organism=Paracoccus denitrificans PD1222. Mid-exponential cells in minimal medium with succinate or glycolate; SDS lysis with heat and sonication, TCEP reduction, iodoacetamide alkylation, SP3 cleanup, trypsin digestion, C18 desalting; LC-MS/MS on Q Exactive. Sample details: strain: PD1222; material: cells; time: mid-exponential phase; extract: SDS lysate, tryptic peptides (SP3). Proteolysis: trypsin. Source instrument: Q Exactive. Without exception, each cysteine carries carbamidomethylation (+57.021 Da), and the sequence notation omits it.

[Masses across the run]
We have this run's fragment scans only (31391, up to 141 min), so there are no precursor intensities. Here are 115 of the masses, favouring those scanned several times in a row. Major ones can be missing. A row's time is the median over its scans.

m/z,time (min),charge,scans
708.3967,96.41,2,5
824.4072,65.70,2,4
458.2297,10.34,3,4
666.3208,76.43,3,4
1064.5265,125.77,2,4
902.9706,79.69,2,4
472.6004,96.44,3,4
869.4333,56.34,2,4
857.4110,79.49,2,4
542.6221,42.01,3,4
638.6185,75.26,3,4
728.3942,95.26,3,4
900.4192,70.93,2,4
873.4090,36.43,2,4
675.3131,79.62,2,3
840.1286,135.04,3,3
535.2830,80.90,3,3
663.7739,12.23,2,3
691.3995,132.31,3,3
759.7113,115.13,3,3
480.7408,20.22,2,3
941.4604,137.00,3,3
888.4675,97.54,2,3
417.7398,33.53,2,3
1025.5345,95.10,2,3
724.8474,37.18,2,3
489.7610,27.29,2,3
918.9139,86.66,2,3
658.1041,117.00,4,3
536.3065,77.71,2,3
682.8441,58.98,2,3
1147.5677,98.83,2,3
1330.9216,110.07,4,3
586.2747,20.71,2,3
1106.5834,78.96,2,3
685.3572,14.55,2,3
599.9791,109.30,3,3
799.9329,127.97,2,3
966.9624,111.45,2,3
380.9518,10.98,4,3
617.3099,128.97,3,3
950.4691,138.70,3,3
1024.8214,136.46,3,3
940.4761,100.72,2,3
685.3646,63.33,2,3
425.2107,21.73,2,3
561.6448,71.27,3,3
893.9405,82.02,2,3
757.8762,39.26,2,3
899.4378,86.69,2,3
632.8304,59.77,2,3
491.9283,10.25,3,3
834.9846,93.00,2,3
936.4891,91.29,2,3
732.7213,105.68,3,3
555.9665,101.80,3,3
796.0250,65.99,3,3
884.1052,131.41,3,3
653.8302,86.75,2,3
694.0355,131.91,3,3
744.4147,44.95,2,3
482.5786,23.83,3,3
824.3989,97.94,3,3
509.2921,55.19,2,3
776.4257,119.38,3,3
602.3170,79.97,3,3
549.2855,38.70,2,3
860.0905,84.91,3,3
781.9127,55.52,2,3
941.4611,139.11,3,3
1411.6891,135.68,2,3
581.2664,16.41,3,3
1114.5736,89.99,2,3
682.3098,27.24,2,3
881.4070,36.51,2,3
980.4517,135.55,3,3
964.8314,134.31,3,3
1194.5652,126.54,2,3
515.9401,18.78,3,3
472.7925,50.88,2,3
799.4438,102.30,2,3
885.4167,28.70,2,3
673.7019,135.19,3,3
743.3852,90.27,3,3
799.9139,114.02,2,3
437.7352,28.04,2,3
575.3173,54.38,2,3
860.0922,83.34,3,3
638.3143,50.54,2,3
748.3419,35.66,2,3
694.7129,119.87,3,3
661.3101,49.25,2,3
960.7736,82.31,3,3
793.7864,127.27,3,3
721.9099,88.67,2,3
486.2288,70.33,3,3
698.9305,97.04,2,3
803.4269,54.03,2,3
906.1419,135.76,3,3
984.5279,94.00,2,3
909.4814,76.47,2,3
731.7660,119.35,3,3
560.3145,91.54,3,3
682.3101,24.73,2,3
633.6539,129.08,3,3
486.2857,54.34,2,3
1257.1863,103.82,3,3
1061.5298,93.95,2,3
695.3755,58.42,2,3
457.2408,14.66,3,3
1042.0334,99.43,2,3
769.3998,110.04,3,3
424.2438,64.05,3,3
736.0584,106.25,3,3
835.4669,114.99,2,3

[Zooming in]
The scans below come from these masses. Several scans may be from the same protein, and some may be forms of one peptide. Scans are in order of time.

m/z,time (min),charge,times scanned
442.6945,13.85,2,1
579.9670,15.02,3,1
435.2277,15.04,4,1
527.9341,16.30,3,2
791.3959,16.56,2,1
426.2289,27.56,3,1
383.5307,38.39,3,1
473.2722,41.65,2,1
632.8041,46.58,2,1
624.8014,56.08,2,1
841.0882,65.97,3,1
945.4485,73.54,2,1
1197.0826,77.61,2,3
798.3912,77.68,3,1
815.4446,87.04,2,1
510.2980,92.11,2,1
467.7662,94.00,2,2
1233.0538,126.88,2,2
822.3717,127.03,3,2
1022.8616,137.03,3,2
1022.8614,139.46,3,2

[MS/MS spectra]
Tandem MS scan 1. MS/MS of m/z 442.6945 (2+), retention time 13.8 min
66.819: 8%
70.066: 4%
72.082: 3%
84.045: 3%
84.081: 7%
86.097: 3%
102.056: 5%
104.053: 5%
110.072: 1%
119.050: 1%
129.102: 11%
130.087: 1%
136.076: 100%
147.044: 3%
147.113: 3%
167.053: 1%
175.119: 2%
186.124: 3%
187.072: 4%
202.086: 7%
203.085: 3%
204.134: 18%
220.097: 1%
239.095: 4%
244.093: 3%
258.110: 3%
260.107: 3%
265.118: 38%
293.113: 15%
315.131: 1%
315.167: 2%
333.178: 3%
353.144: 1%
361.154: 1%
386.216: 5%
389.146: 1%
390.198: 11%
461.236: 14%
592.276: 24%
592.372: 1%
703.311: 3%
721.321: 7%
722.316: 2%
Fragment assignments: 147.113 y1+ +K, 204.134 y2+ +G, 333.178 y3+ +E, 390.198 y4+ +G, 461.236 y5+ +A, 592.276 y6+ +M, 721.321 y7+ +E, 293.113 b2+ +YE, 129.102 y1-H2O+, 130.087 y1-NH3+, 186.124 y2-H2O+, 315.167 y3-H2O+, 703.311 y7-H2O+, 265.118 a2+, 187.072 int GE, 203.085 int MA, 244.093 int GEG, 258.110 int AGE, 260.107 int MAG, 315.131 int AGEG, 389.146 int EMAG, 84.045 imm(E-H2O), 84.081 imm(K-NH3), 102.056 imm(E), 104.053 imm(M), 136.076 imm(Y)
Ranked matches:
  YEMAGEGK: 0.99
Source protein: Enolase (eno, A1B9D2)

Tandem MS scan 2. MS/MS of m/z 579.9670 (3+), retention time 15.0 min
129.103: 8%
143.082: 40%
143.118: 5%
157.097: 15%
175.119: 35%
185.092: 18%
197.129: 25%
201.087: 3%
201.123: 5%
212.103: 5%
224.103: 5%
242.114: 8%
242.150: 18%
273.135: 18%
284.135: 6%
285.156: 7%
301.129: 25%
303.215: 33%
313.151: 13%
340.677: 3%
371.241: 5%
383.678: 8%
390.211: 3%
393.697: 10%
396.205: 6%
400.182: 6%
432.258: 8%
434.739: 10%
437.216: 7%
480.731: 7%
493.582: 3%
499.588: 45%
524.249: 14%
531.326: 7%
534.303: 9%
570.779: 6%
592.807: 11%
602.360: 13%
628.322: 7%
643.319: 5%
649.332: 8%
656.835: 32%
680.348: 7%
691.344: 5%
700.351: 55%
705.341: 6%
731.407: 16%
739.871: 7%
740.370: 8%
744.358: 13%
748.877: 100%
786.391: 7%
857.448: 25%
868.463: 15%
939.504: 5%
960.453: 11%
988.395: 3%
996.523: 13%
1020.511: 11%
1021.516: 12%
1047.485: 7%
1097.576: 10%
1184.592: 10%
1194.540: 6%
Fragment assignments: 175.119 y1+ +R, 303.215 y2+ +K, 432.258 y3+ +E, 531.326 y4+ +V, 602.360 y5+ +A, 731.407 y6+ +E, 868.463 y7+ +H, 434.739 y7++, 939.504 y8+ +A, 996.523 y9+ +G, 1097.576 y10+ +T, 592.807 y11++ +S, 628.322 y12++ +A, 656.835 y13++ +G, 700.351 y14++ +S, 748.877 y15++ +P, 499.588 y15+++, 143.082 b2+ +AA, 242.150 b3+ +V, 691.344 y14-H2O++, 739.871 y15-H2O++, 740.370 y15-NH3++, 157.097 int PS-CO, 185.092 int PS, 197.129 int VP, 201.087 int EA, 224.103 int PSG-H2O, 242.114 int PSG, 313.151 int PSGA, 400.182 int PSGAS, 437.216 int HEAV
Ranked matches:
  AAVPSGASTGAHEAVEKR: 0.99
Source protein: Enolase (eno, A1B9D2)

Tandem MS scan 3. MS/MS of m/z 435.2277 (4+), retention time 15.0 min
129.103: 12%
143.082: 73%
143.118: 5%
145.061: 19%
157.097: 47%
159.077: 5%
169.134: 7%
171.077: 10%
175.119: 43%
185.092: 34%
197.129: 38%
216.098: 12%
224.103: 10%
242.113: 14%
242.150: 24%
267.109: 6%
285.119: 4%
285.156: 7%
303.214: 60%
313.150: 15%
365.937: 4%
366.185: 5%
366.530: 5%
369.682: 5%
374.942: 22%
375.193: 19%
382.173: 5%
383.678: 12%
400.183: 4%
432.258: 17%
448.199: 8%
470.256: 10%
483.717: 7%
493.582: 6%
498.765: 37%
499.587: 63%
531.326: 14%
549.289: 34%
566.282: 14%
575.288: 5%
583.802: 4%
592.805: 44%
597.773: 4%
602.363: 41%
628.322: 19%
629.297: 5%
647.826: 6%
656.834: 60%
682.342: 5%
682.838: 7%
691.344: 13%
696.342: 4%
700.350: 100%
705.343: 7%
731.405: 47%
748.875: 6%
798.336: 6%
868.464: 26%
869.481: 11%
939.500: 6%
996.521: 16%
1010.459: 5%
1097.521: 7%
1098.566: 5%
Same neutral mass as scan 2, at another charge and at about the same time. Shared peaks include scan 2's y8+, y9+, y11++, y12++, y13++, y14++, y15++ and y15+++.
Fragment assignments: 175.119 y1+ +R, 303.214 y2+ +K, 432.258 y3+ +E, 531.326 y4+ +V, 602.363 y5+ +A, 731.405 y6+ +E, 868.464 y7+ +H, 939.500 y8+ +A, 470.256 y8++, 996.521 y9+ +G, 498.765 y9++, 549.289 y10++ +T, 366.530 y10+++, 592.805 y11++ +S, 628.322 y12++ +A, 656.834 y13++ +G, 700.350 y14++ +S, 748.875 y15++ +P, 499.587 y15+++, 374.942 y15++++, 143.082 b2+ +AA, 242.150 b3+ +V, 583.802 y11-H2O++, 647.826 y13-H2O++, 691.344 y14-H2O++, 145.061 int SG, 157.097 int PS-CO, 159.077 int AS, 169.134 int VP-CO, 185.092 int PS, 197.129 int VP, 216.098 int SGA, 224.103 int PSG-H2O, 242.113 int PSG, 267.109 int HE, 313.150 int PSGA, 400.183 int PSGAS, 375.193 y15++++ isotope
Ranked matches:
  AAVPSGASTGAHEAVEKR: 0.99
Source protein: Enolase (eno, A1B9D2)

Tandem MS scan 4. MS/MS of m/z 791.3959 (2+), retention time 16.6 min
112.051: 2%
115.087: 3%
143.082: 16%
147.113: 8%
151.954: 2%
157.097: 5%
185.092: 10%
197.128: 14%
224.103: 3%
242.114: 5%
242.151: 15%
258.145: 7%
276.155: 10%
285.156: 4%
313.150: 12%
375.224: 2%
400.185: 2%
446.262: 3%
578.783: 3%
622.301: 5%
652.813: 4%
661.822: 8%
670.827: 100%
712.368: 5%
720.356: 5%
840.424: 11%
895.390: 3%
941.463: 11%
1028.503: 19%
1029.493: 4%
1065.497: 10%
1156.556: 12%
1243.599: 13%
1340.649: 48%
Compared with scan 2, this peptide measures about 156.10 Da lighter. Shared peaks include that scan's b2+ and b3+. Moved by the same mass: scan 2's y2+ to 147.113 (y1+ here), y3+ to 276.155 (y2+ here), y4+ to 375.224 (y3+ here), y5+ to 446.262 (y4+ here), y7+ to 712.368 (y6+ here).
Fragment assignments: 147.113 y1+ +K, 276.155 y2+ +E, 375.224 y3+ +V, 446.262 y4+ +A, 712.368 y6+ +HE, 840.424 y8+ +GA, 941.463 y9+ +T, 1028.503 y10+ +S, 1156.556 y12+ +GA, 578.783 y12++, 1243.599 y13+ +S, 622.301 y13++, 1340.649 y14+ +P, 670.827 y14++, 720.356 y15++ +V, 143.082 b2+ +AA, 242.151 b3+ +V, 258.145 y2-H2O+, 661.822 y14-H2O++, 115.087 a2+, 157.097 int PS-CO, 185.092 int PS, 197.128 int VP, 224.103 int PSG-H2O, 242.114 int PSG, 313.150 int PSGA, 400.185 int PSGAS
Ranked matches:
  AAVPSGASTGAHEAVEK: 0.99
Source protein: Enolase (eno, A1B9D2)

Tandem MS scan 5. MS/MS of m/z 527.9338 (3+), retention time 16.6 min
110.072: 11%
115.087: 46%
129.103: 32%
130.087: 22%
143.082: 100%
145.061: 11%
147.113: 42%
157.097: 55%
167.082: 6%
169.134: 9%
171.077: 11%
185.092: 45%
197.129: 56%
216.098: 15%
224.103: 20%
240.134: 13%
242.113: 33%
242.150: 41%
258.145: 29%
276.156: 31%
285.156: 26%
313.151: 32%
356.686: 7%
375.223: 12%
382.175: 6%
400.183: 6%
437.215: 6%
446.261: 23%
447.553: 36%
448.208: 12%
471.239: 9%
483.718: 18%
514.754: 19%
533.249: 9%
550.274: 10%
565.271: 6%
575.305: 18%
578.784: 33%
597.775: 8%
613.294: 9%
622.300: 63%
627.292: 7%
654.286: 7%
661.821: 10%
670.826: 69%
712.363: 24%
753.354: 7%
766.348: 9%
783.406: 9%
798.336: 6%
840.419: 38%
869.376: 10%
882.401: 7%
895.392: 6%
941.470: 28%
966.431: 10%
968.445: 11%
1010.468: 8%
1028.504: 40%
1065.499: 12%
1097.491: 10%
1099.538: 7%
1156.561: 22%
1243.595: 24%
The same neutral mass as scan 4, at another charge and at about the same time. The peaks in common include that scan's y8+, y9+, y10+, y12+, y12++, y13+, y13++ and y14++.
Fragment assignments: 147.113 y1+ +K, 276.156 y2+ +E, 375.223 y3+ +V, 446.261 y4+ +A, 575.305 y5+ +E, 712.363 y6+ +H, 356.686 y6++, 783.406 y7+ +A, 840.419 y8+ +G, 941.470 y9+ +T, 471.239 y9++, 1028.504 y10+ +S, 514.754 y10++, 1099.538 y11+ +A, 550.274 y11++, 1156.561 y12+ +G, 578.784 y12++, 1243.595 y13+ +S, 622.300 y13++, 670.826 y14++ +P, 447.553 y14+++, 143.082 b2+ +AA, 242.150 b3+ +V, 129.103 y1-H2O+, 130.087 y1-NH3+, 258.145 y2-H2O+, 613.294 y13-H2O++, 661.821 y14-H2O++, 115.087 a2+, 145.061 int SG, 157.097 int PS-CO, 167.082 int PS-H2O, 169.134 int VP-CO, 185.092 int PS, 197.129 int VP, 216.098 int SGA, 224.103 int PSG-H2O, 242.113 int PSG, 313.151 int PSGA, 400.183 int PSGAS, 437.215 int HEAV, 110.072 imm(H)
Ranked matches:
  AAVPSGASTGAHEAVEK: 0.99
Source protein: Enolase (eno, A1B9D2)

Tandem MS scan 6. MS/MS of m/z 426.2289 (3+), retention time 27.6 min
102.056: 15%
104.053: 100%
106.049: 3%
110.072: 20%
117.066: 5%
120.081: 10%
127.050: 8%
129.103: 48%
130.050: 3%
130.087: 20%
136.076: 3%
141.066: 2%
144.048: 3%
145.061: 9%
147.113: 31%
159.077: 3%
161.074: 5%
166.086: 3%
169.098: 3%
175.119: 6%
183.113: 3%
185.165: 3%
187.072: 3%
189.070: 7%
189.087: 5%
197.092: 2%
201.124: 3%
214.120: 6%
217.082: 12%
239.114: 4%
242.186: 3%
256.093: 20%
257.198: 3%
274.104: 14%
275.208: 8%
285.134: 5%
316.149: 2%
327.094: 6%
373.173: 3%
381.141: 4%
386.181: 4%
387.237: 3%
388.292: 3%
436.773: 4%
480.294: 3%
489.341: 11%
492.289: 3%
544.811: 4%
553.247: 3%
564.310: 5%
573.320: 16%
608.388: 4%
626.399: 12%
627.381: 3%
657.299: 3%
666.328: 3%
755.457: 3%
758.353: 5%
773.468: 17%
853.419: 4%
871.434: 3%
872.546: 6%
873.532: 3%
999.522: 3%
Fragment assignments: 147.113 y1+ +K, 275.208 y2+ +K, 388.292 y3+ +L, 489.341 y4+ +T, 626.399 y5+ +H, 773.468 y6+ +F, 387.237 y6++, 436.773 y7++ +V, 544.811 y9++ +SE, 573.320 y10++ +G, 189.070 b2+ +MG, 129.103 y1-H2O+, 130.087 y1-NH3+, 257.198 y2-H2O+, 608.388 y5-H2O+, 755.457 y6-H2O+, 492.289 y8-H2O++, 564.310 y10-H2O++, 161.074 a2+, 117.066 int GS-CO, 127.050 int GS-H2O, 145.061 int GS, 189.087 int SE-CO, 217.082 int SE, 239.114 int HT, 242.186 int LK, 256.093 int GSE-H2O, 274.104 int GSE, 285.134 int FH, 316.149 int SEV, 373.173 int GSEV, 386.181 int FHT, 480.294 int HTLK, 102.056 imm(E), 104.053 imm(M), 110.072 imm(H), 120.081 imm(F)
Ranked matches:
  MGSEVFHTLKK: 0.99
Source protein: Enolase (eno, A1B9D2)

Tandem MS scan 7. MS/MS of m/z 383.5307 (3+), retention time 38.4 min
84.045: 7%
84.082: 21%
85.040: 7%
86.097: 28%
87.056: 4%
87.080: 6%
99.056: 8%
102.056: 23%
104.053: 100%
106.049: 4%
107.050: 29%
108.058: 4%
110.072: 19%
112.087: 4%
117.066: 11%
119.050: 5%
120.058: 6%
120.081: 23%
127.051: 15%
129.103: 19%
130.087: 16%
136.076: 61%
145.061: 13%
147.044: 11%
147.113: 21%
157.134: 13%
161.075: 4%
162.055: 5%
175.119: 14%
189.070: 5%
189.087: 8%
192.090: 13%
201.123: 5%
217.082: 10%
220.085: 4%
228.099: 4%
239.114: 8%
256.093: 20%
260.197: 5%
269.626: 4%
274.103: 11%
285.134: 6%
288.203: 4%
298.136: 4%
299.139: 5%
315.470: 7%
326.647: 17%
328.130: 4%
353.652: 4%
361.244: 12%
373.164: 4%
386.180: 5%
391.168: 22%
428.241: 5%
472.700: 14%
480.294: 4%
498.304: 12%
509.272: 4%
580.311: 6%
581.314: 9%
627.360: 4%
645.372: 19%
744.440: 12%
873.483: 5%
Relative to scan 6, this peptide measures about 128.09 Da lighter. The peaks in common include scan 6's b2+ and y1+. Shifted by that mass, divided by the ion's charge: that scan's y3+ to 260.197 (y2+ here), y4+ to 361.244 (y3+ here), y5+ to 498.304 (y4+ here), y6+ to 645.372 (y5+ here), y10++ to 509.272 (y9++ here).
Fragment assignments: 147.113 y1+ +K, 260.197 y2+ +L, 361.244 y3+ +T, 498.304 y4+ +H, 645.372 y5+ +F, 744.440 y6+ +V, 873.483 y7+ +E, 509.272 y9++ +GS, 189.070 b2+ +MG, 129.103 y1-H2O+, 130.087 y1-NH3+, 480.294 y4-H2O+, 627.360 y5-H2O+, 428.241 y7-H2O++, 161.075 a2+, 256.093 int GSE-H2O, 274.103 int GSE, 386.180 int FHT, 84.045 imm(E-H2O), 84.082 imm(K-NH3), 86.097 imm(L/I), 102.056 imm(E), 104.053 imm(M), 110.072 imm(H), 120.081 imm(F)
Ranked matches:
  MGSEVFHTLK: 0.99
Source protein: Enolase (eno, A1B9D2)

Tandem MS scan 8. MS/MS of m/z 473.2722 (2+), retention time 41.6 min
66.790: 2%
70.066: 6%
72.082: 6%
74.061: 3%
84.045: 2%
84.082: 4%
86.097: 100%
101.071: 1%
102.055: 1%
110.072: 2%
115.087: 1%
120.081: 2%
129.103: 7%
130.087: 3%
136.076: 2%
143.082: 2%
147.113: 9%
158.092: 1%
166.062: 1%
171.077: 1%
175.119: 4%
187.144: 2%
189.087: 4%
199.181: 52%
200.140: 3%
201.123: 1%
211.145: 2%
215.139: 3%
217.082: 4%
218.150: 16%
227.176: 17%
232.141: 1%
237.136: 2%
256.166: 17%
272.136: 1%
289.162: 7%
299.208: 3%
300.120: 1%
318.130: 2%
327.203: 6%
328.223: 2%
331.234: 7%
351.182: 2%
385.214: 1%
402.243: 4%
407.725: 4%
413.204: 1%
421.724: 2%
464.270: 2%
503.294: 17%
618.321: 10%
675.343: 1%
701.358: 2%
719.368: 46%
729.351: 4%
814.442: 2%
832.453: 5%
Fragment assignments: 175.119 y1+ +R, 232.141 y2+ +G, 289.162 y3+ +G, 402.243 y4+ +L, 503.294 y5+ +T, 618.321 y6+ +D, 719.368 y7+ +T, 832.453 y8+ +L, 227.176 b2+ +LL, 328.223 b3+ +T, 158.092 y1-NH3+, 272.136 y3-NH3+, 701.358 y7-H2O+, 351.182 y7-H2O++, 814.442 y8-H2O+, 407.725 y8-H2O++, 199.181 a2+, 464.270 p-H2O++, 187.144 int LT-CO, 189.087 int TD-CO, 215.139 int LT, 217.082 int TD, 300.120 int TDT-H2O, 318.130 int TDT, 74.061 imm(T), 86.097 imm(L/I)
Ranked matches:
  LLTDTLGGR: 0.99
Source protein: Enolase (eno, A1B9D2)

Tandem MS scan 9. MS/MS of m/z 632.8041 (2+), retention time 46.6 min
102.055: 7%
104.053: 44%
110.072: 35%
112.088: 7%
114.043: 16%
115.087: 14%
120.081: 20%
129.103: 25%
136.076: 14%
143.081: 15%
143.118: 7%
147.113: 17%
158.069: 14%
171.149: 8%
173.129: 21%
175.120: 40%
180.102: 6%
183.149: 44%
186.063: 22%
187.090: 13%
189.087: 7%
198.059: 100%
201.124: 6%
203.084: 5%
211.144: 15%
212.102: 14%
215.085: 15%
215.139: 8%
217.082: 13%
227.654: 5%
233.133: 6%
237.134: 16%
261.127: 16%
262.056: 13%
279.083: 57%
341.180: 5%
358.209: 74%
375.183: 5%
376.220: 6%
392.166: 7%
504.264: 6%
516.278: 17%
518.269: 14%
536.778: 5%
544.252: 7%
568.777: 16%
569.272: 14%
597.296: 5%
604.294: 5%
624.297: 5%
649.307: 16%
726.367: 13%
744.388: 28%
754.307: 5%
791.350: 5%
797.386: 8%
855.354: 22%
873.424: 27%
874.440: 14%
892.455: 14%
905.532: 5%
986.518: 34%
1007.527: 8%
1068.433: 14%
Fragment assignments: 147.113 y1+ +K, 358.209 y3+ +PN, 516.278 y5+ +GT, 744.388 y7+ +LD, 873.424 y8+ +E, 986.518 y9+ +I, 279.083 b2+ +MM(ox), 392.166 b3+ +I, 129.103 y1-H2O+, 341.180 y3-NH3+, 215.085 b2-CH4SO+, 102.055 imm(E), 104.053 imm(M)
Ranked matches:
  MM(ox)IELDGTPNK: 0.70
  M(ox)MIELDGTPNK: 0.20
The fragments leave the site open.
Source protein: Enolase (eno, A1B9D2)

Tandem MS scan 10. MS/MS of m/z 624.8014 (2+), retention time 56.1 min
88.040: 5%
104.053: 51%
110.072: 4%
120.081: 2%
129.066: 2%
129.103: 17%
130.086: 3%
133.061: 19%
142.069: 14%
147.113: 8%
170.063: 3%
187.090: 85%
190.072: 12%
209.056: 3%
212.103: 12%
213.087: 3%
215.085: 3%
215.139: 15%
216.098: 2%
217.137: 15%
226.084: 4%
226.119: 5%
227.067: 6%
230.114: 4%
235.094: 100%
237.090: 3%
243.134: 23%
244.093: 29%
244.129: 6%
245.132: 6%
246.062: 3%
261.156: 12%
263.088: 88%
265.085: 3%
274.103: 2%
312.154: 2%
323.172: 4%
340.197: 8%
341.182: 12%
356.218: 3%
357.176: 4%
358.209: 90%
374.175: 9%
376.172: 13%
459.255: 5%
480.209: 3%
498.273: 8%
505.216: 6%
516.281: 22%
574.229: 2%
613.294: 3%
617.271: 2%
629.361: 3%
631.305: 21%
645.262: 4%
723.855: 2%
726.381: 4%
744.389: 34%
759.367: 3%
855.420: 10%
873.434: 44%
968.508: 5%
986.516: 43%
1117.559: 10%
Fragment assignments: 147.113 y1+ +K, 261.156 y2+ +N, 358.209 y3+ +P, 459.255 y4+ +T, 516.281 y5+ +G, 631.305 y6+ +D, 744.389 y7+ +L, 873.434 y8+ +E, 986.516 y9+ +I, 1117.559 y10+ +M, 263.088 b2+ +MM, 376.172 b3+ +I, 505.216 b4+ +E, 129.103 y1-H2O+, 130.086 y1-NH3+, 244.129 y2-NH3+, 340.197 y3-H2O+, 341.182 y3-NH3+, 613.294 y6-H2O+, 726.381 y7-H2O+, 855.420 y8-H2O+, 968.508 y9-H2O+, 235.094 a2+, 212.103 int PN, 215.139 int IE-CO, 217.137 int MI-CO, 243.134 int IE, 245.132 int MI, 274.103 int DGT, 356.218 int IEL, 374.175 int MIE, 88.040 imm(D), 104.053 imm(M)
Ranked matches:
  MMIELDGTPNK: 0.99
Source protein: Enolase (eno, A1B9D2)

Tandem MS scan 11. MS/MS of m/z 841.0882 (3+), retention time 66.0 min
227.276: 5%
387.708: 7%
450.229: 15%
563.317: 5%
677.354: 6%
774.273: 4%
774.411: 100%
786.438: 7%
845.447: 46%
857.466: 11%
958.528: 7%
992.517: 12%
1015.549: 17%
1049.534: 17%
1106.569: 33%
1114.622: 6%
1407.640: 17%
Fragment assignments: 450.229 y4+, 563.317 y5+ +L, 677.354 y6+ +N, 774.411 y7+ +P, 387.708 y7++, 845.447 y8+ +A, 992.517 y9+ +F, 1049.534 y10+ +G, 1106.569 y11+ +G, 1407.640 y14+ +GDE, 786.438 b8+, 857.466 b9+ +A, 958.528 b10+ +T, 1015.549 b11+ +G, 1114.622 b12+ +V
Ranked matches:
  KELSSAGLATGVGDEGGFAPNLSSTR: 0.99
Source protein: Enolase (eno, A1B9D2)

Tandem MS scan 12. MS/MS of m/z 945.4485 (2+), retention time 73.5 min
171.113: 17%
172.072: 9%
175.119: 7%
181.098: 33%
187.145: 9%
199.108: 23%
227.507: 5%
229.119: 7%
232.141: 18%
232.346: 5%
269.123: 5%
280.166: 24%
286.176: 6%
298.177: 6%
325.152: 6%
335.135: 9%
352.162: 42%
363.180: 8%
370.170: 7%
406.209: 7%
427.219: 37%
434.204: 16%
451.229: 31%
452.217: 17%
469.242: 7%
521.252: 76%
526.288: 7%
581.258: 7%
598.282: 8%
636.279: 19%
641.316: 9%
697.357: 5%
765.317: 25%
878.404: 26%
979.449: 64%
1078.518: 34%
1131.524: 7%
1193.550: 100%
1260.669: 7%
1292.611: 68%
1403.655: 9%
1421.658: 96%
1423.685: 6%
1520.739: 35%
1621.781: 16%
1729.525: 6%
Fragment assignments: 175.119 y1+ +R, 232.141 y2+ +G, 363.180 y3+ +M, 521.252 y5+ +GT, 636.279 y6+ +D, 765.317 y7+ +E, 878.404 y8+ +L, 979.449 y9+ +T, 1078.518 y10+ +V, 1193.550 y11+ +D, 1292.611 y12+ +V, 1421.658 y13+ +E, 1520.739 y14+ +V, 1621.781 y15+ +T, 172.072 b2+ +GN, 269.123 b3+ +P, 370.170 b4+ +T, 469.242 b5+ +V, 598.282 b6+ +E, 697.357 b7+ +V, 1403.655 y13-H2O+, 352.162 b4-H2O+, 451.229 b5-H2O+, 452.217 b5-NH3+, 581.258 b6-NH3+, 171.113 int PT-CO, 181.098 int PT-H2O, 199.108 int PT, 229.119 int VE, 280.166 int PTV-H2O, 298.177 int PTV, 427.219 int PTVE, 526.288 int PTVEV, 641.316 int PTVEVD
Ranked matches:
  GNPTVEVDVTLEDGTMGR: 0.99
Source protein: Enolase (eno, A1B9D2)

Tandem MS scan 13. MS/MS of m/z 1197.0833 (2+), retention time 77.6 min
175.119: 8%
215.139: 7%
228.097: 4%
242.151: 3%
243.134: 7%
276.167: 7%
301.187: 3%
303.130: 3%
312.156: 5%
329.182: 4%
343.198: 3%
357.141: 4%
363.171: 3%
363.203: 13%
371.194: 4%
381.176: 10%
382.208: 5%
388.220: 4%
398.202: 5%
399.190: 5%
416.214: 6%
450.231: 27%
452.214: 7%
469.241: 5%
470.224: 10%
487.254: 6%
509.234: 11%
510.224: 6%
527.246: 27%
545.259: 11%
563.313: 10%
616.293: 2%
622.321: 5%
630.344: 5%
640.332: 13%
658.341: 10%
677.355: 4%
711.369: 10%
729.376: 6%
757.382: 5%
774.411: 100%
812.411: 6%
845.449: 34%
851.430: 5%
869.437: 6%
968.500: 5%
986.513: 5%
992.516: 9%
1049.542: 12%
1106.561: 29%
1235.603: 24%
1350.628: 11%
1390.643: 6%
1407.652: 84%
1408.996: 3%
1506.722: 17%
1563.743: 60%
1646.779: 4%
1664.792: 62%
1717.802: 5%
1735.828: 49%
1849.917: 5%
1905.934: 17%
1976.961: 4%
Relative to scan 11, this peptide measures about 128.09 Da lighter. Shared peaks include that scan's y5+, y6+, y7+, y8+, y9+, y10+, y11+ and y14+. Shifted by that mass: that scan's b8+ to 658.341 (b7+ here), b9+ to 729.376 (b8+ here), b12+ to 986.513 (b11+ here).
Fragment assignments: 175.119 y1+ +R, 276.167 y2+ +T, 363.203 y3+ +S, 450.231 y4+ +S, 563.313 y5+ +L, 677.355 y6+ +N, 774.411 y7+ +P, 845.449 y8+ +A, 992.516 y9+ +F, 1049.542 y10+ +G, 1106.561 y11+ +G, 1235.603 y12+ +E, 1350.628 y13+ +D, 1407.652 y14+ +G, 1506.722 y15+ +V, 1563.743 y16+ +G, 1664.792 y17+ +T, 1735.828 y18+ +A, 1905.934 y20+ +GL, 1976.961 y21+ +A, 243.134 b2+ +EL, 545.259 b6+, 658.341 b7+ +L, 729.376 b8+ +A, 986.513 b11+ +TGV, 757.382 y7-NH3+, 1646.779 y17-H2O+, 1717.802 y18-H2O+, 312.156 b3-H2O+, 399.190 b4-H2O+, 470.224 b5-H2O+, 527.246 b6-H2O+, 640.332 b7-H2O+, 711.369 b8-H2O+, 812.411 b9-H2O+, 869.437 b10-H2O+, 968.500 b11-H2O+, 215.139 a2+, 630.344 a7+, 242.151 int AGL, 303.130 int SSAG, 329.182 int SAGL, 343.198 int GLAT
Ranked matches:
  ELSSAGLATGVGDEGGFAPNLSSTR: 0.99
Source protein: Enolase (eno, A1B9D2)

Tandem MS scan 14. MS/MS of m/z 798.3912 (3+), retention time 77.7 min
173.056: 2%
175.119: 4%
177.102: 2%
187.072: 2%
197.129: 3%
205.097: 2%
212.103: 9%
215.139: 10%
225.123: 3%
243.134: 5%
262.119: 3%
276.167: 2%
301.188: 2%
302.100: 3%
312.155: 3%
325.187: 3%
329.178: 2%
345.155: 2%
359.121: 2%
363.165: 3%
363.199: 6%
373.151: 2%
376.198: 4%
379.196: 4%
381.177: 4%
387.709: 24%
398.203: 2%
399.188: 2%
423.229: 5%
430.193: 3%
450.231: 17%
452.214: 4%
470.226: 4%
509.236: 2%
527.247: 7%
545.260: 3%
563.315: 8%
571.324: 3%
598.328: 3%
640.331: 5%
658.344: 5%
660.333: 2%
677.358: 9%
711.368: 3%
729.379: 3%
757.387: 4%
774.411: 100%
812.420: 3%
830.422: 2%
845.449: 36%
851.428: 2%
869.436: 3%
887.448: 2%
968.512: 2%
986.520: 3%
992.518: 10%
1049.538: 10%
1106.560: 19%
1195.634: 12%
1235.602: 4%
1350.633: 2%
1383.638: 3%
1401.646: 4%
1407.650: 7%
Same neutral mass as scan 13, in a different charge state and at about the same time. Shared peaks include scan 13's y7+, y8+, y9+, y10+, y11+, y12+, y13+ and y14+.
Fragment assignments: 175.119 y1+ +R, 276.167 y2+ +T, 363.199 y3+ +S, 450.231 y4+ +S, 563.315 y5+ +L, 677.358 y6+ +N, 774.411 y7+ +P, 387.709 y7++, 845.449 y8+ +A, 423.229 y8++, 992.518 y9+ +F, 1049.538 y10+ +G, 1106.560 y11+ +G, 1235.602 y12+ +E, 1350.633 y13+ +D, 1407.650 y14+ +G, 243.134 b2+ +EL, 545.260 b6+, 658.344 b7+ +L, 729.379 b8+ +A, 830.422 b9+ +T, 887.448 b10+ +G, 986.520 b11+ +V, 1401.646 b16+, 660.333 y6-NH3+, 757.387 y7-NH3+, 379.196 y7-NH3++, 225.123 b2-H2O+, 312.155 b3-H2O+, 399.188 b4-H2O+, 470.226 b5-H2O+, 527.247 b6-H2O+, 640.331 b7-H2O+, 711.368 b8-H2O+, 812.420 b9-H2O+, 869.436 b10-H2O+, 968.512 b11-H2O+, 1383.638 b16-H2O+, 215.139 a2+, 173.056 int GD, 177.102 int GF-CO, 187.072 int EG, 205.097 int GF, 212.103 int PN, 262.119 int GGF, 302.100 int GDE, 325.187 int PNL, 359.121 int GDEG
Ranked matches:
  ELSSAGLATGVGDEGGFAPNLSSTR: 0.99
Source protein: Enolase (eno, A1B9D2)

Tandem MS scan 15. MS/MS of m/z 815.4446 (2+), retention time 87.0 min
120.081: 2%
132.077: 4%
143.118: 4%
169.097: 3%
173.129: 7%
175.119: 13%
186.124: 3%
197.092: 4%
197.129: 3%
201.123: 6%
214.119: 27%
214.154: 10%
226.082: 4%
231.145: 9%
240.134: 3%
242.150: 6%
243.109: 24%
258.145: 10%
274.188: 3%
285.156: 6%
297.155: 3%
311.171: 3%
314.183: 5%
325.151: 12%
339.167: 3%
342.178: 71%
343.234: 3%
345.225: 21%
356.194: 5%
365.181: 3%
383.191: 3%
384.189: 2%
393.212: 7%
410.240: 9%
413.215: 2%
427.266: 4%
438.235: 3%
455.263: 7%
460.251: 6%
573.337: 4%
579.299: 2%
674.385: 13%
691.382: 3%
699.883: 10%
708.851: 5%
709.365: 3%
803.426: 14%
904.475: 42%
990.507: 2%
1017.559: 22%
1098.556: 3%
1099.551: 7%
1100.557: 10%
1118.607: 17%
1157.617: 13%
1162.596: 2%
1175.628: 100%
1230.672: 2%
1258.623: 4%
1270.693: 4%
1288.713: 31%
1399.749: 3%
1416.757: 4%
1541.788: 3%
Fragment assignments: 175.119 y1+ +R, 274.188 y2+ +V, 345.225 y3+ +A, 460.251 y4+ +D, 573.337 y5+ +L, 674.385 y6+ +T, 803.426 y7+ +E, 904.475 y8+ +T, 1017.559 y9+ +L, 1118.607 y10+ +T, 1175.628 y11+ +G, 1288.713 y12+ +I, 214.119 b2+ +VN, 342.178 b3+ +Q, 455.263 b4+ +I, 393.212 y7-H2O++, 1157.617 y11-H2O+, 1270.693 y12-H2O+, 1399.749 y13-NH3+, 699.883 y13-H2O++, 197.092 b2-NH3+, 325.151 b3-NH3+, 438.235 b4-NH3+, 186.124 a2+, 314.183 a3+, 427.266 a4+, 214.154 int QI-CO, 242.150 int QI, 243.109 int NQ, 356.194 int NQI, 413.215 int NQIG
Ranked matches:
  VNQIGTLTETLDAVR: 0.99
Source protein: Enolase (eno, A1B9D2)

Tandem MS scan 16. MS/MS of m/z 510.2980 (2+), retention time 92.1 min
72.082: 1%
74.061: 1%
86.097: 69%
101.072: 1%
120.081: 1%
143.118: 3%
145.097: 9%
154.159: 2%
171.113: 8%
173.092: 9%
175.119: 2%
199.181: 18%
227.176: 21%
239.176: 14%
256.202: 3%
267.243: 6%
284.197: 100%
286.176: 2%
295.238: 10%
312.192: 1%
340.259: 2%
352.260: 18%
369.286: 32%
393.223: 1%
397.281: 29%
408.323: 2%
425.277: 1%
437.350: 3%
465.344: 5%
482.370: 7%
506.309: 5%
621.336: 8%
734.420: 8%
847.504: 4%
Fragment assignments: 175.119 y1+ +R, 393.223 y3+ +FA, 506.309 y4+ +I, 621.336 y5+ +D, 734.420 y6+ +I, 847.504 y7+ +I, 173.092 b2+ +TA, 286.176 b3+ +I, 74.061 a1+, 145.097 a2+, 86.097 imm(L/I), 120.081 imm(F)
Ranked matches:
  TAIIDIFAR: 0.99
Source protein: Enolase (eno, A1B9D2)

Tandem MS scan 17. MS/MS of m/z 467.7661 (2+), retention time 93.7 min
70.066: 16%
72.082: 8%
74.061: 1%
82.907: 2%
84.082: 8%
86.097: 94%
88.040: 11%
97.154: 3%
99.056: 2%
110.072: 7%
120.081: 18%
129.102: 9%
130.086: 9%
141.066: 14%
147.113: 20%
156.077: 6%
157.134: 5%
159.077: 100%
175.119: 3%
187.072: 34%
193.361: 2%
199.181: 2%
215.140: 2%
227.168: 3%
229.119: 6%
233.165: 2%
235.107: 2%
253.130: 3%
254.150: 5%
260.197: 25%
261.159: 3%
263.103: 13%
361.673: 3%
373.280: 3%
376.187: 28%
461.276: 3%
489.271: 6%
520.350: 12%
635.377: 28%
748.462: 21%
Fragment assignments: 147.113 y1+ +K, 260.197 y2+ +L, 373.280 y3+ +I, 520.350 y4+ +F, 635.377 y5+ +D, 748.462 y6+ +L, 187.072 b2+ +DA, 129.102 y1-H2O+, 130.086 y1-NH3+, 88.040 a1+, 159.077 a2+, 229.119 int LD, 233.165 int FI-CO, 235.107 int DF-CO, 261.159 int FI, 263.103 int DF, 376.187 int LDF, 489.271 int LDFI, 84.082 imm(K-NH3), 86.097 imm(L/I), 120.081 imm(F)
Ranked matches:
  DALDFILK: 0.99
Source protein: Enolase (eno, A1B9D2)

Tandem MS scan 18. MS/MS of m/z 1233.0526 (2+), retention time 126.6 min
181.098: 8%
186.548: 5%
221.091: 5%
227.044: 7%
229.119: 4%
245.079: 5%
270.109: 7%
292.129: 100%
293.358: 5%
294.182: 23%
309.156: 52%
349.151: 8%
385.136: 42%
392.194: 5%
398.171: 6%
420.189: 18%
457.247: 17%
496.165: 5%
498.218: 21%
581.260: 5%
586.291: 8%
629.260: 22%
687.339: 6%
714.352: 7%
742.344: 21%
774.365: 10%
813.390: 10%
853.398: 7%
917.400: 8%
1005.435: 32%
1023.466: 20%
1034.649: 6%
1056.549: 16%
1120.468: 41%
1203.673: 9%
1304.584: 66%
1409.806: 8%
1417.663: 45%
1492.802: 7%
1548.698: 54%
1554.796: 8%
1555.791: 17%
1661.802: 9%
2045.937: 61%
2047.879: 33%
Fragment assignments: 294.182 y2+ +FK, 457.247 y3+ +Y, 586.291 y4+ +E, 687.339 y5+ +T, 774.365 y6+ +S, 1005.435 y8+ +CA, 1120.468 y9+ +D, 1304.584 y11+ +AL, 1417.663 y12+ +L, 1548.698 y13+ +M, 1661.802 y14+ +I, 2045.937 y18+, 1023.466 y18++, 292.129 b3+ +AGY, 420.189 b4+ +Q, 917.400 b9+, 392.194 a4+, 221.091 int GY, 229.119 int DI, 270.109 int PGD, 349.151 int GYQ, 385.136 int PGDD, 398.171 int QPGD, 498.218 int PGDDI, 629.260 int PGDDIM
Ranked matches:
  AGYQPGDDIMLALDCASTEYFK: 0.99
Source protein: Enolase (eno, A1B9D2)

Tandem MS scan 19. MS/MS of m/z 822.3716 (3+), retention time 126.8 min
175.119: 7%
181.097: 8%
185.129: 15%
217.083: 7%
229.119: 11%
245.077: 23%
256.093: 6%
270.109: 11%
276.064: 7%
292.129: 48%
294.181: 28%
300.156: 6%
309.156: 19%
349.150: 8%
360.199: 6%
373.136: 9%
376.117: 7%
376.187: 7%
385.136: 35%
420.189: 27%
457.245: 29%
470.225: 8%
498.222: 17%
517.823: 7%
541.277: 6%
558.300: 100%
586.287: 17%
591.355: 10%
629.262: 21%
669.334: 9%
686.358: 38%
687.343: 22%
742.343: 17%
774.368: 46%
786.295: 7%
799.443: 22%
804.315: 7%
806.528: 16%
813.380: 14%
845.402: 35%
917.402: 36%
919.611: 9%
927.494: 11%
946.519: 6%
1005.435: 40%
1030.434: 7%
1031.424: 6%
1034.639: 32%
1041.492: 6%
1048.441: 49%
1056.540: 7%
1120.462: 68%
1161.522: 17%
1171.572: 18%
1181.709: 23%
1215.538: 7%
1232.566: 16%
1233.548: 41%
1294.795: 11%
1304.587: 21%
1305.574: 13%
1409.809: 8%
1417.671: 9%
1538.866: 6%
The same neutral mass as scan 18, at another charge and at about the same time. The peaks in common include that scan's y2+, y3+, y4+, y6+, y8+, y9+, y11+ and y12+.
Fragment assignments: 294.181 y2+ +FK, 457.245 y3+ +Y, 586.287 y4+ +E, 774.368 y6+ +ST, 845.402 y7+ +A, 1005.435 y8+ +C, 1120.462 y9+ +D, 1233.548 y10+ +L, 1304.587 y11+ +A, 1417.671 y12+ +L, 292.129 b3+ +AGY, 420.189 b4+ +Q, 804.315 b8+, 917.402 b9+ +I, 1048.441 b10+ +M, 1161.522 b11+ +L, 1232.566 b12+ +A, 1030.434 b10-H2O+, 1031.424 b10-NH3+, 1215.538 b12-NH3+, 185.129 int LA, 229.119 int DI, 270.109 int PGD, 276.064 int DC, 300.156 int ALD, 349.150 int GYQ, 385.136 int PGDD, 498.222 int PGDDI, 629.262 int PGDDIM
Ranked matches:
  AGYQPGDDIMLALDCASTEYFK: 0.99
Source protein: Enolase (eno, A1B9D2)
Probably co-isolated: LNIRPLVLDFIDEQLQPTGQR, 3+, precursor 822.45. Ions: 175.119 y1+, 360.199 y3+, 558.300 y5+, 686.358 y6+, 799.443 y7+, 806.528 b7+, 919.611 b8+, 1034.639 b9+, 1056.540 y9+, 1171.572 y10+, 1181.709 b10+, 1294.795 b11+, 1409.809 b12+, 1538.866 b13+

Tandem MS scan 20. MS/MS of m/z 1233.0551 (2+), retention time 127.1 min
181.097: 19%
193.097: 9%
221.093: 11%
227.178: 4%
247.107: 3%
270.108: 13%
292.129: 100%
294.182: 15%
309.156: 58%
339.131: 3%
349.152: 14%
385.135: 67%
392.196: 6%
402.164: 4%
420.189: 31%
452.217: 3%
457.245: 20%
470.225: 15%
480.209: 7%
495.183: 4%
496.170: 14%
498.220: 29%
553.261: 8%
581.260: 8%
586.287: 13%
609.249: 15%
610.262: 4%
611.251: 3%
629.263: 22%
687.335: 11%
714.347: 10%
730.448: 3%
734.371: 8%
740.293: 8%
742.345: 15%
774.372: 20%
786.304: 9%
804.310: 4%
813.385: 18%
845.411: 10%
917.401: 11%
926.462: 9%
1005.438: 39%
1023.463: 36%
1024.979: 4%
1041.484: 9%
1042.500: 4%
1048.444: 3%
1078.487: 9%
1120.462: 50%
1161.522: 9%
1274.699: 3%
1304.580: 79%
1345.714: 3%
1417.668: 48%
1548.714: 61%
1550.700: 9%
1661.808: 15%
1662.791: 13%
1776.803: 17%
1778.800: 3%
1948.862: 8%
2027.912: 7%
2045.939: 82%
The same neutral mass as scan 19, in a different charge state and at about the same time. Shared peaks include that scan's y3+, y4+, y6+, y7+, y8+, y9+, y11+ and y12+.
Fragment assignments: 294.182 y2+ +FK, 457.245 y3+ +Y, 586.287 y4+ +E, 687.335 y5+ +T, 774.372 y6+ +S, 845.411 y7+ +A, 1005.438 y8+ +C, 1120.462 y9+ +D, 1304.580 y11+ +AL, 1417.668 y12+ +L, 1548.714 y13+ +M, 1661.808 y14+ +I, 1776.803 y15+ +D, 1948.862 y17+ +GD, 2045.939 y18+ +P, 1023.463 y18++, 292.129 b3+ +AGY, 420.189 b4+ +Q, 804.310 b8+, 917.401 b9+ +I, 1048.444 b10+ +M, 1161.522 b11+ +L, 1778.800 b17+, 2027.912 y18-H2O+, 1078.487 y19-H2O++, 786.304 b8-H2O+, 392.196 a4+, 193.097 int GY-CO, 221.093 int GY, 270.108 int PGD, 349.152 int GYQ, 385.135 int PGDD, 498.220 int PGDDI, 629.263 int PGDDIM
Ranked matches:
  AGYQPGDDIMLALDCASTEYFK: 0.99
Source protein: Enolase (eno, A1B9D2)

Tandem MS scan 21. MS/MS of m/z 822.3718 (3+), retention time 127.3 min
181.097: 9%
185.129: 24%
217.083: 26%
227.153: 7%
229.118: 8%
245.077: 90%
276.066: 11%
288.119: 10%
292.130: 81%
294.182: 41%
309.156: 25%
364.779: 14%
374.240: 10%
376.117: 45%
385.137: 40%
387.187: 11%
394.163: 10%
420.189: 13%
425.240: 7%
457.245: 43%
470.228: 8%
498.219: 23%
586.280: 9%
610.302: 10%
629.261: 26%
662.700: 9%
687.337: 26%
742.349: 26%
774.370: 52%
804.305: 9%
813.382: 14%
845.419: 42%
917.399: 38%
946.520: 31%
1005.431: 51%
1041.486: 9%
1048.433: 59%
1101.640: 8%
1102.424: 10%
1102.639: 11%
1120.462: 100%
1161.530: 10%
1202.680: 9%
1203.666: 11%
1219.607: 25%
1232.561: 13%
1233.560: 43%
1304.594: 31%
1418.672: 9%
Same precursor as scan 19. Shared peaks include that scan's y3+, y4+, y6+, y7+, y8+, y9+, y10+ and y11+.
Fragment assignments: 294.182 y2+ +FK, 457.245 y3+ +Y, 586.280 y4+ +E, 687.337 y5+ +T, 774.370 y6+ +S, 845.419 y7+ +A, 1005.431 y8+ +C, 1120.462 y9+ +D, 1233.560 y10+ +L, 1304.594 y11+ +A, 292.130 b3+ +AGY, 420.189 b4+ +Q, 804.305 b8+, 917.399 b9+ +I, 1048.433 b10+ +M, 1161.530 b11+ +L, 1232.561 b12+ +A, 185.129 int LA, 229.118 int DI, 276.066 int DC, 385.137 int PGDD, 394.163 int TEY, 498.219 int PGDDI, 629.261 int PGDDIM
Ranked matches:
  AGYQPGDDIMLALDCASTEYFK: 0.99
Source protein: Enolase (eno, A1B9D2)

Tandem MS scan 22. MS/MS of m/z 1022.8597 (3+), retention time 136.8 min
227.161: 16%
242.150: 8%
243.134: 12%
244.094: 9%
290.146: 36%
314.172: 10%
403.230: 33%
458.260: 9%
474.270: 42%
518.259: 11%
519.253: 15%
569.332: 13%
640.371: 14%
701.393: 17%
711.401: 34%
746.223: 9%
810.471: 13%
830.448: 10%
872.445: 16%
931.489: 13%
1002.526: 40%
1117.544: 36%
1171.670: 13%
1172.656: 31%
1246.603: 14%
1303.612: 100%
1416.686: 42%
Fragment assignments: 290.146 y2+ +DR, 403.230 y3+ +I, 474.270 y4+ +A, 701.393 y6+ +QV, 830.448 y7+ +E, 931.489 y8+ +T, 1002.526 y9+ +A, 1117.544 y10+ +D, 1246.603 y11+ +E, 1303.612 y12+ +G, 1416.686 y13+ +I, 569.332 b6+, 640.371 b7+ +A, 711.401 b8+ +A, 810.471 b9+ +V, 242.150 int AVA, 243.134 int LE, 244.094 int EN, 314.172 int LEA
Ranked matches:
  GVLEAVAAVNGEIAENLIGEDATEQVAIDR: 0.99
Source protein: Enolase (eno, A1B9D2)

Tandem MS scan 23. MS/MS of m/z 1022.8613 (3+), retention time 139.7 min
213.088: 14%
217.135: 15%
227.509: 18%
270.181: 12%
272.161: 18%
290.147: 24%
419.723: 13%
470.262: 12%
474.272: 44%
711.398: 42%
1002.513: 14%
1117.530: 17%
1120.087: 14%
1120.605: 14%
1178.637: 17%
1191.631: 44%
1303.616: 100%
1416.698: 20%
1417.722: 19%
Same precursor as scan 22, but 3 min later. The peaks in common include scan 22's b8+, y2+, y4+, y9+, y10+, y12+ and y13+.
Fragment assignments: 290.147 y2+ +DR, 474.272 y4+ +AI, 1002.513 y9+, 1117.530 y10+ +D, 1303.616 y12+ +GE, 1416.698 y13+ +I, 270.181 b3+ +GVL, 470.262 b5+ +EA, 711.398 b8+ +VAA
Ranked matches:
  GVLEAVAAVNGEIAENLIGEDATEQVAIDR: 0.90
Source protein: Enolase (eno, A1B9D2)

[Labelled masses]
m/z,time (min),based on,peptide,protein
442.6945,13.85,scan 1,YEMAGEGK,eno
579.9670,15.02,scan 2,AAVPSGASTGAHEAVEKR,eno
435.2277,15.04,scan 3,AAVPSGASTGAHEAVEKR,eno
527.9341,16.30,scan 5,AAVPSGASTGAHEAVEK,eno
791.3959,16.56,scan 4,AAVPSGASTGAHEAVEK,eno
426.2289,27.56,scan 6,MGSEVFHTLKK,eno
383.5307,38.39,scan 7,MGSEVFHTLK,eno
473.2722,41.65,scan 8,LLTDTLGGR,eno
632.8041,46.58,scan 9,MM(ox)IELDGTPNK (site uncertain),eno
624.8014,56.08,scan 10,MMIELDGTPNK,eno
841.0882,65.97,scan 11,KELSSAGLATGVGDEGGFAPNLSSTR,eno
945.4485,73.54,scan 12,GNPTVEVDVTLEDGTMGR,eno
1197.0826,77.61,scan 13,ELSSAGLATGVGDEGGFAPNLSSTR,eno
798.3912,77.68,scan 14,ELSSAGLATGVGDEGGFAPNLSSTR,eno
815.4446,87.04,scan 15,VNQIGTLTETLDAVR,eno
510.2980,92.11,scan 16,TAIIDIFAR,eno
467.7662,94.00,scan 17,DALDFILK,eno
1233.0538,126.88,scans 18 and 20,AGYQPGDDIMLALDCASTEYFK,eno
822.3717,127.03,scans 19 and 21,AGYQPGDDIMLALDCASTEYFK,eno
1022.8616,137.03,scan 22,GVLEAVAAVNGEIAENLIGEDATEQVAIDR,eno
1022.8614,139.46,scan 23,GVLEAVAAVNGEIAENLIGEDATEQVAIDR,eno

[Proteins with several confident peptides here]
- Scans 1, 2, 3, 4, 5, 6, 7, 8, 9, 10, 11, 12, 13, 14, 15, 16, 17, 18, 19, 20, 21, 22 and 23: 15 peptides of Enolase (eno, A1B9D2). These scans cover residues 2-10, 17-52, 63-103, 181-224, 229-250, 254-261, 298-306 and 338-352 of its 425 residues.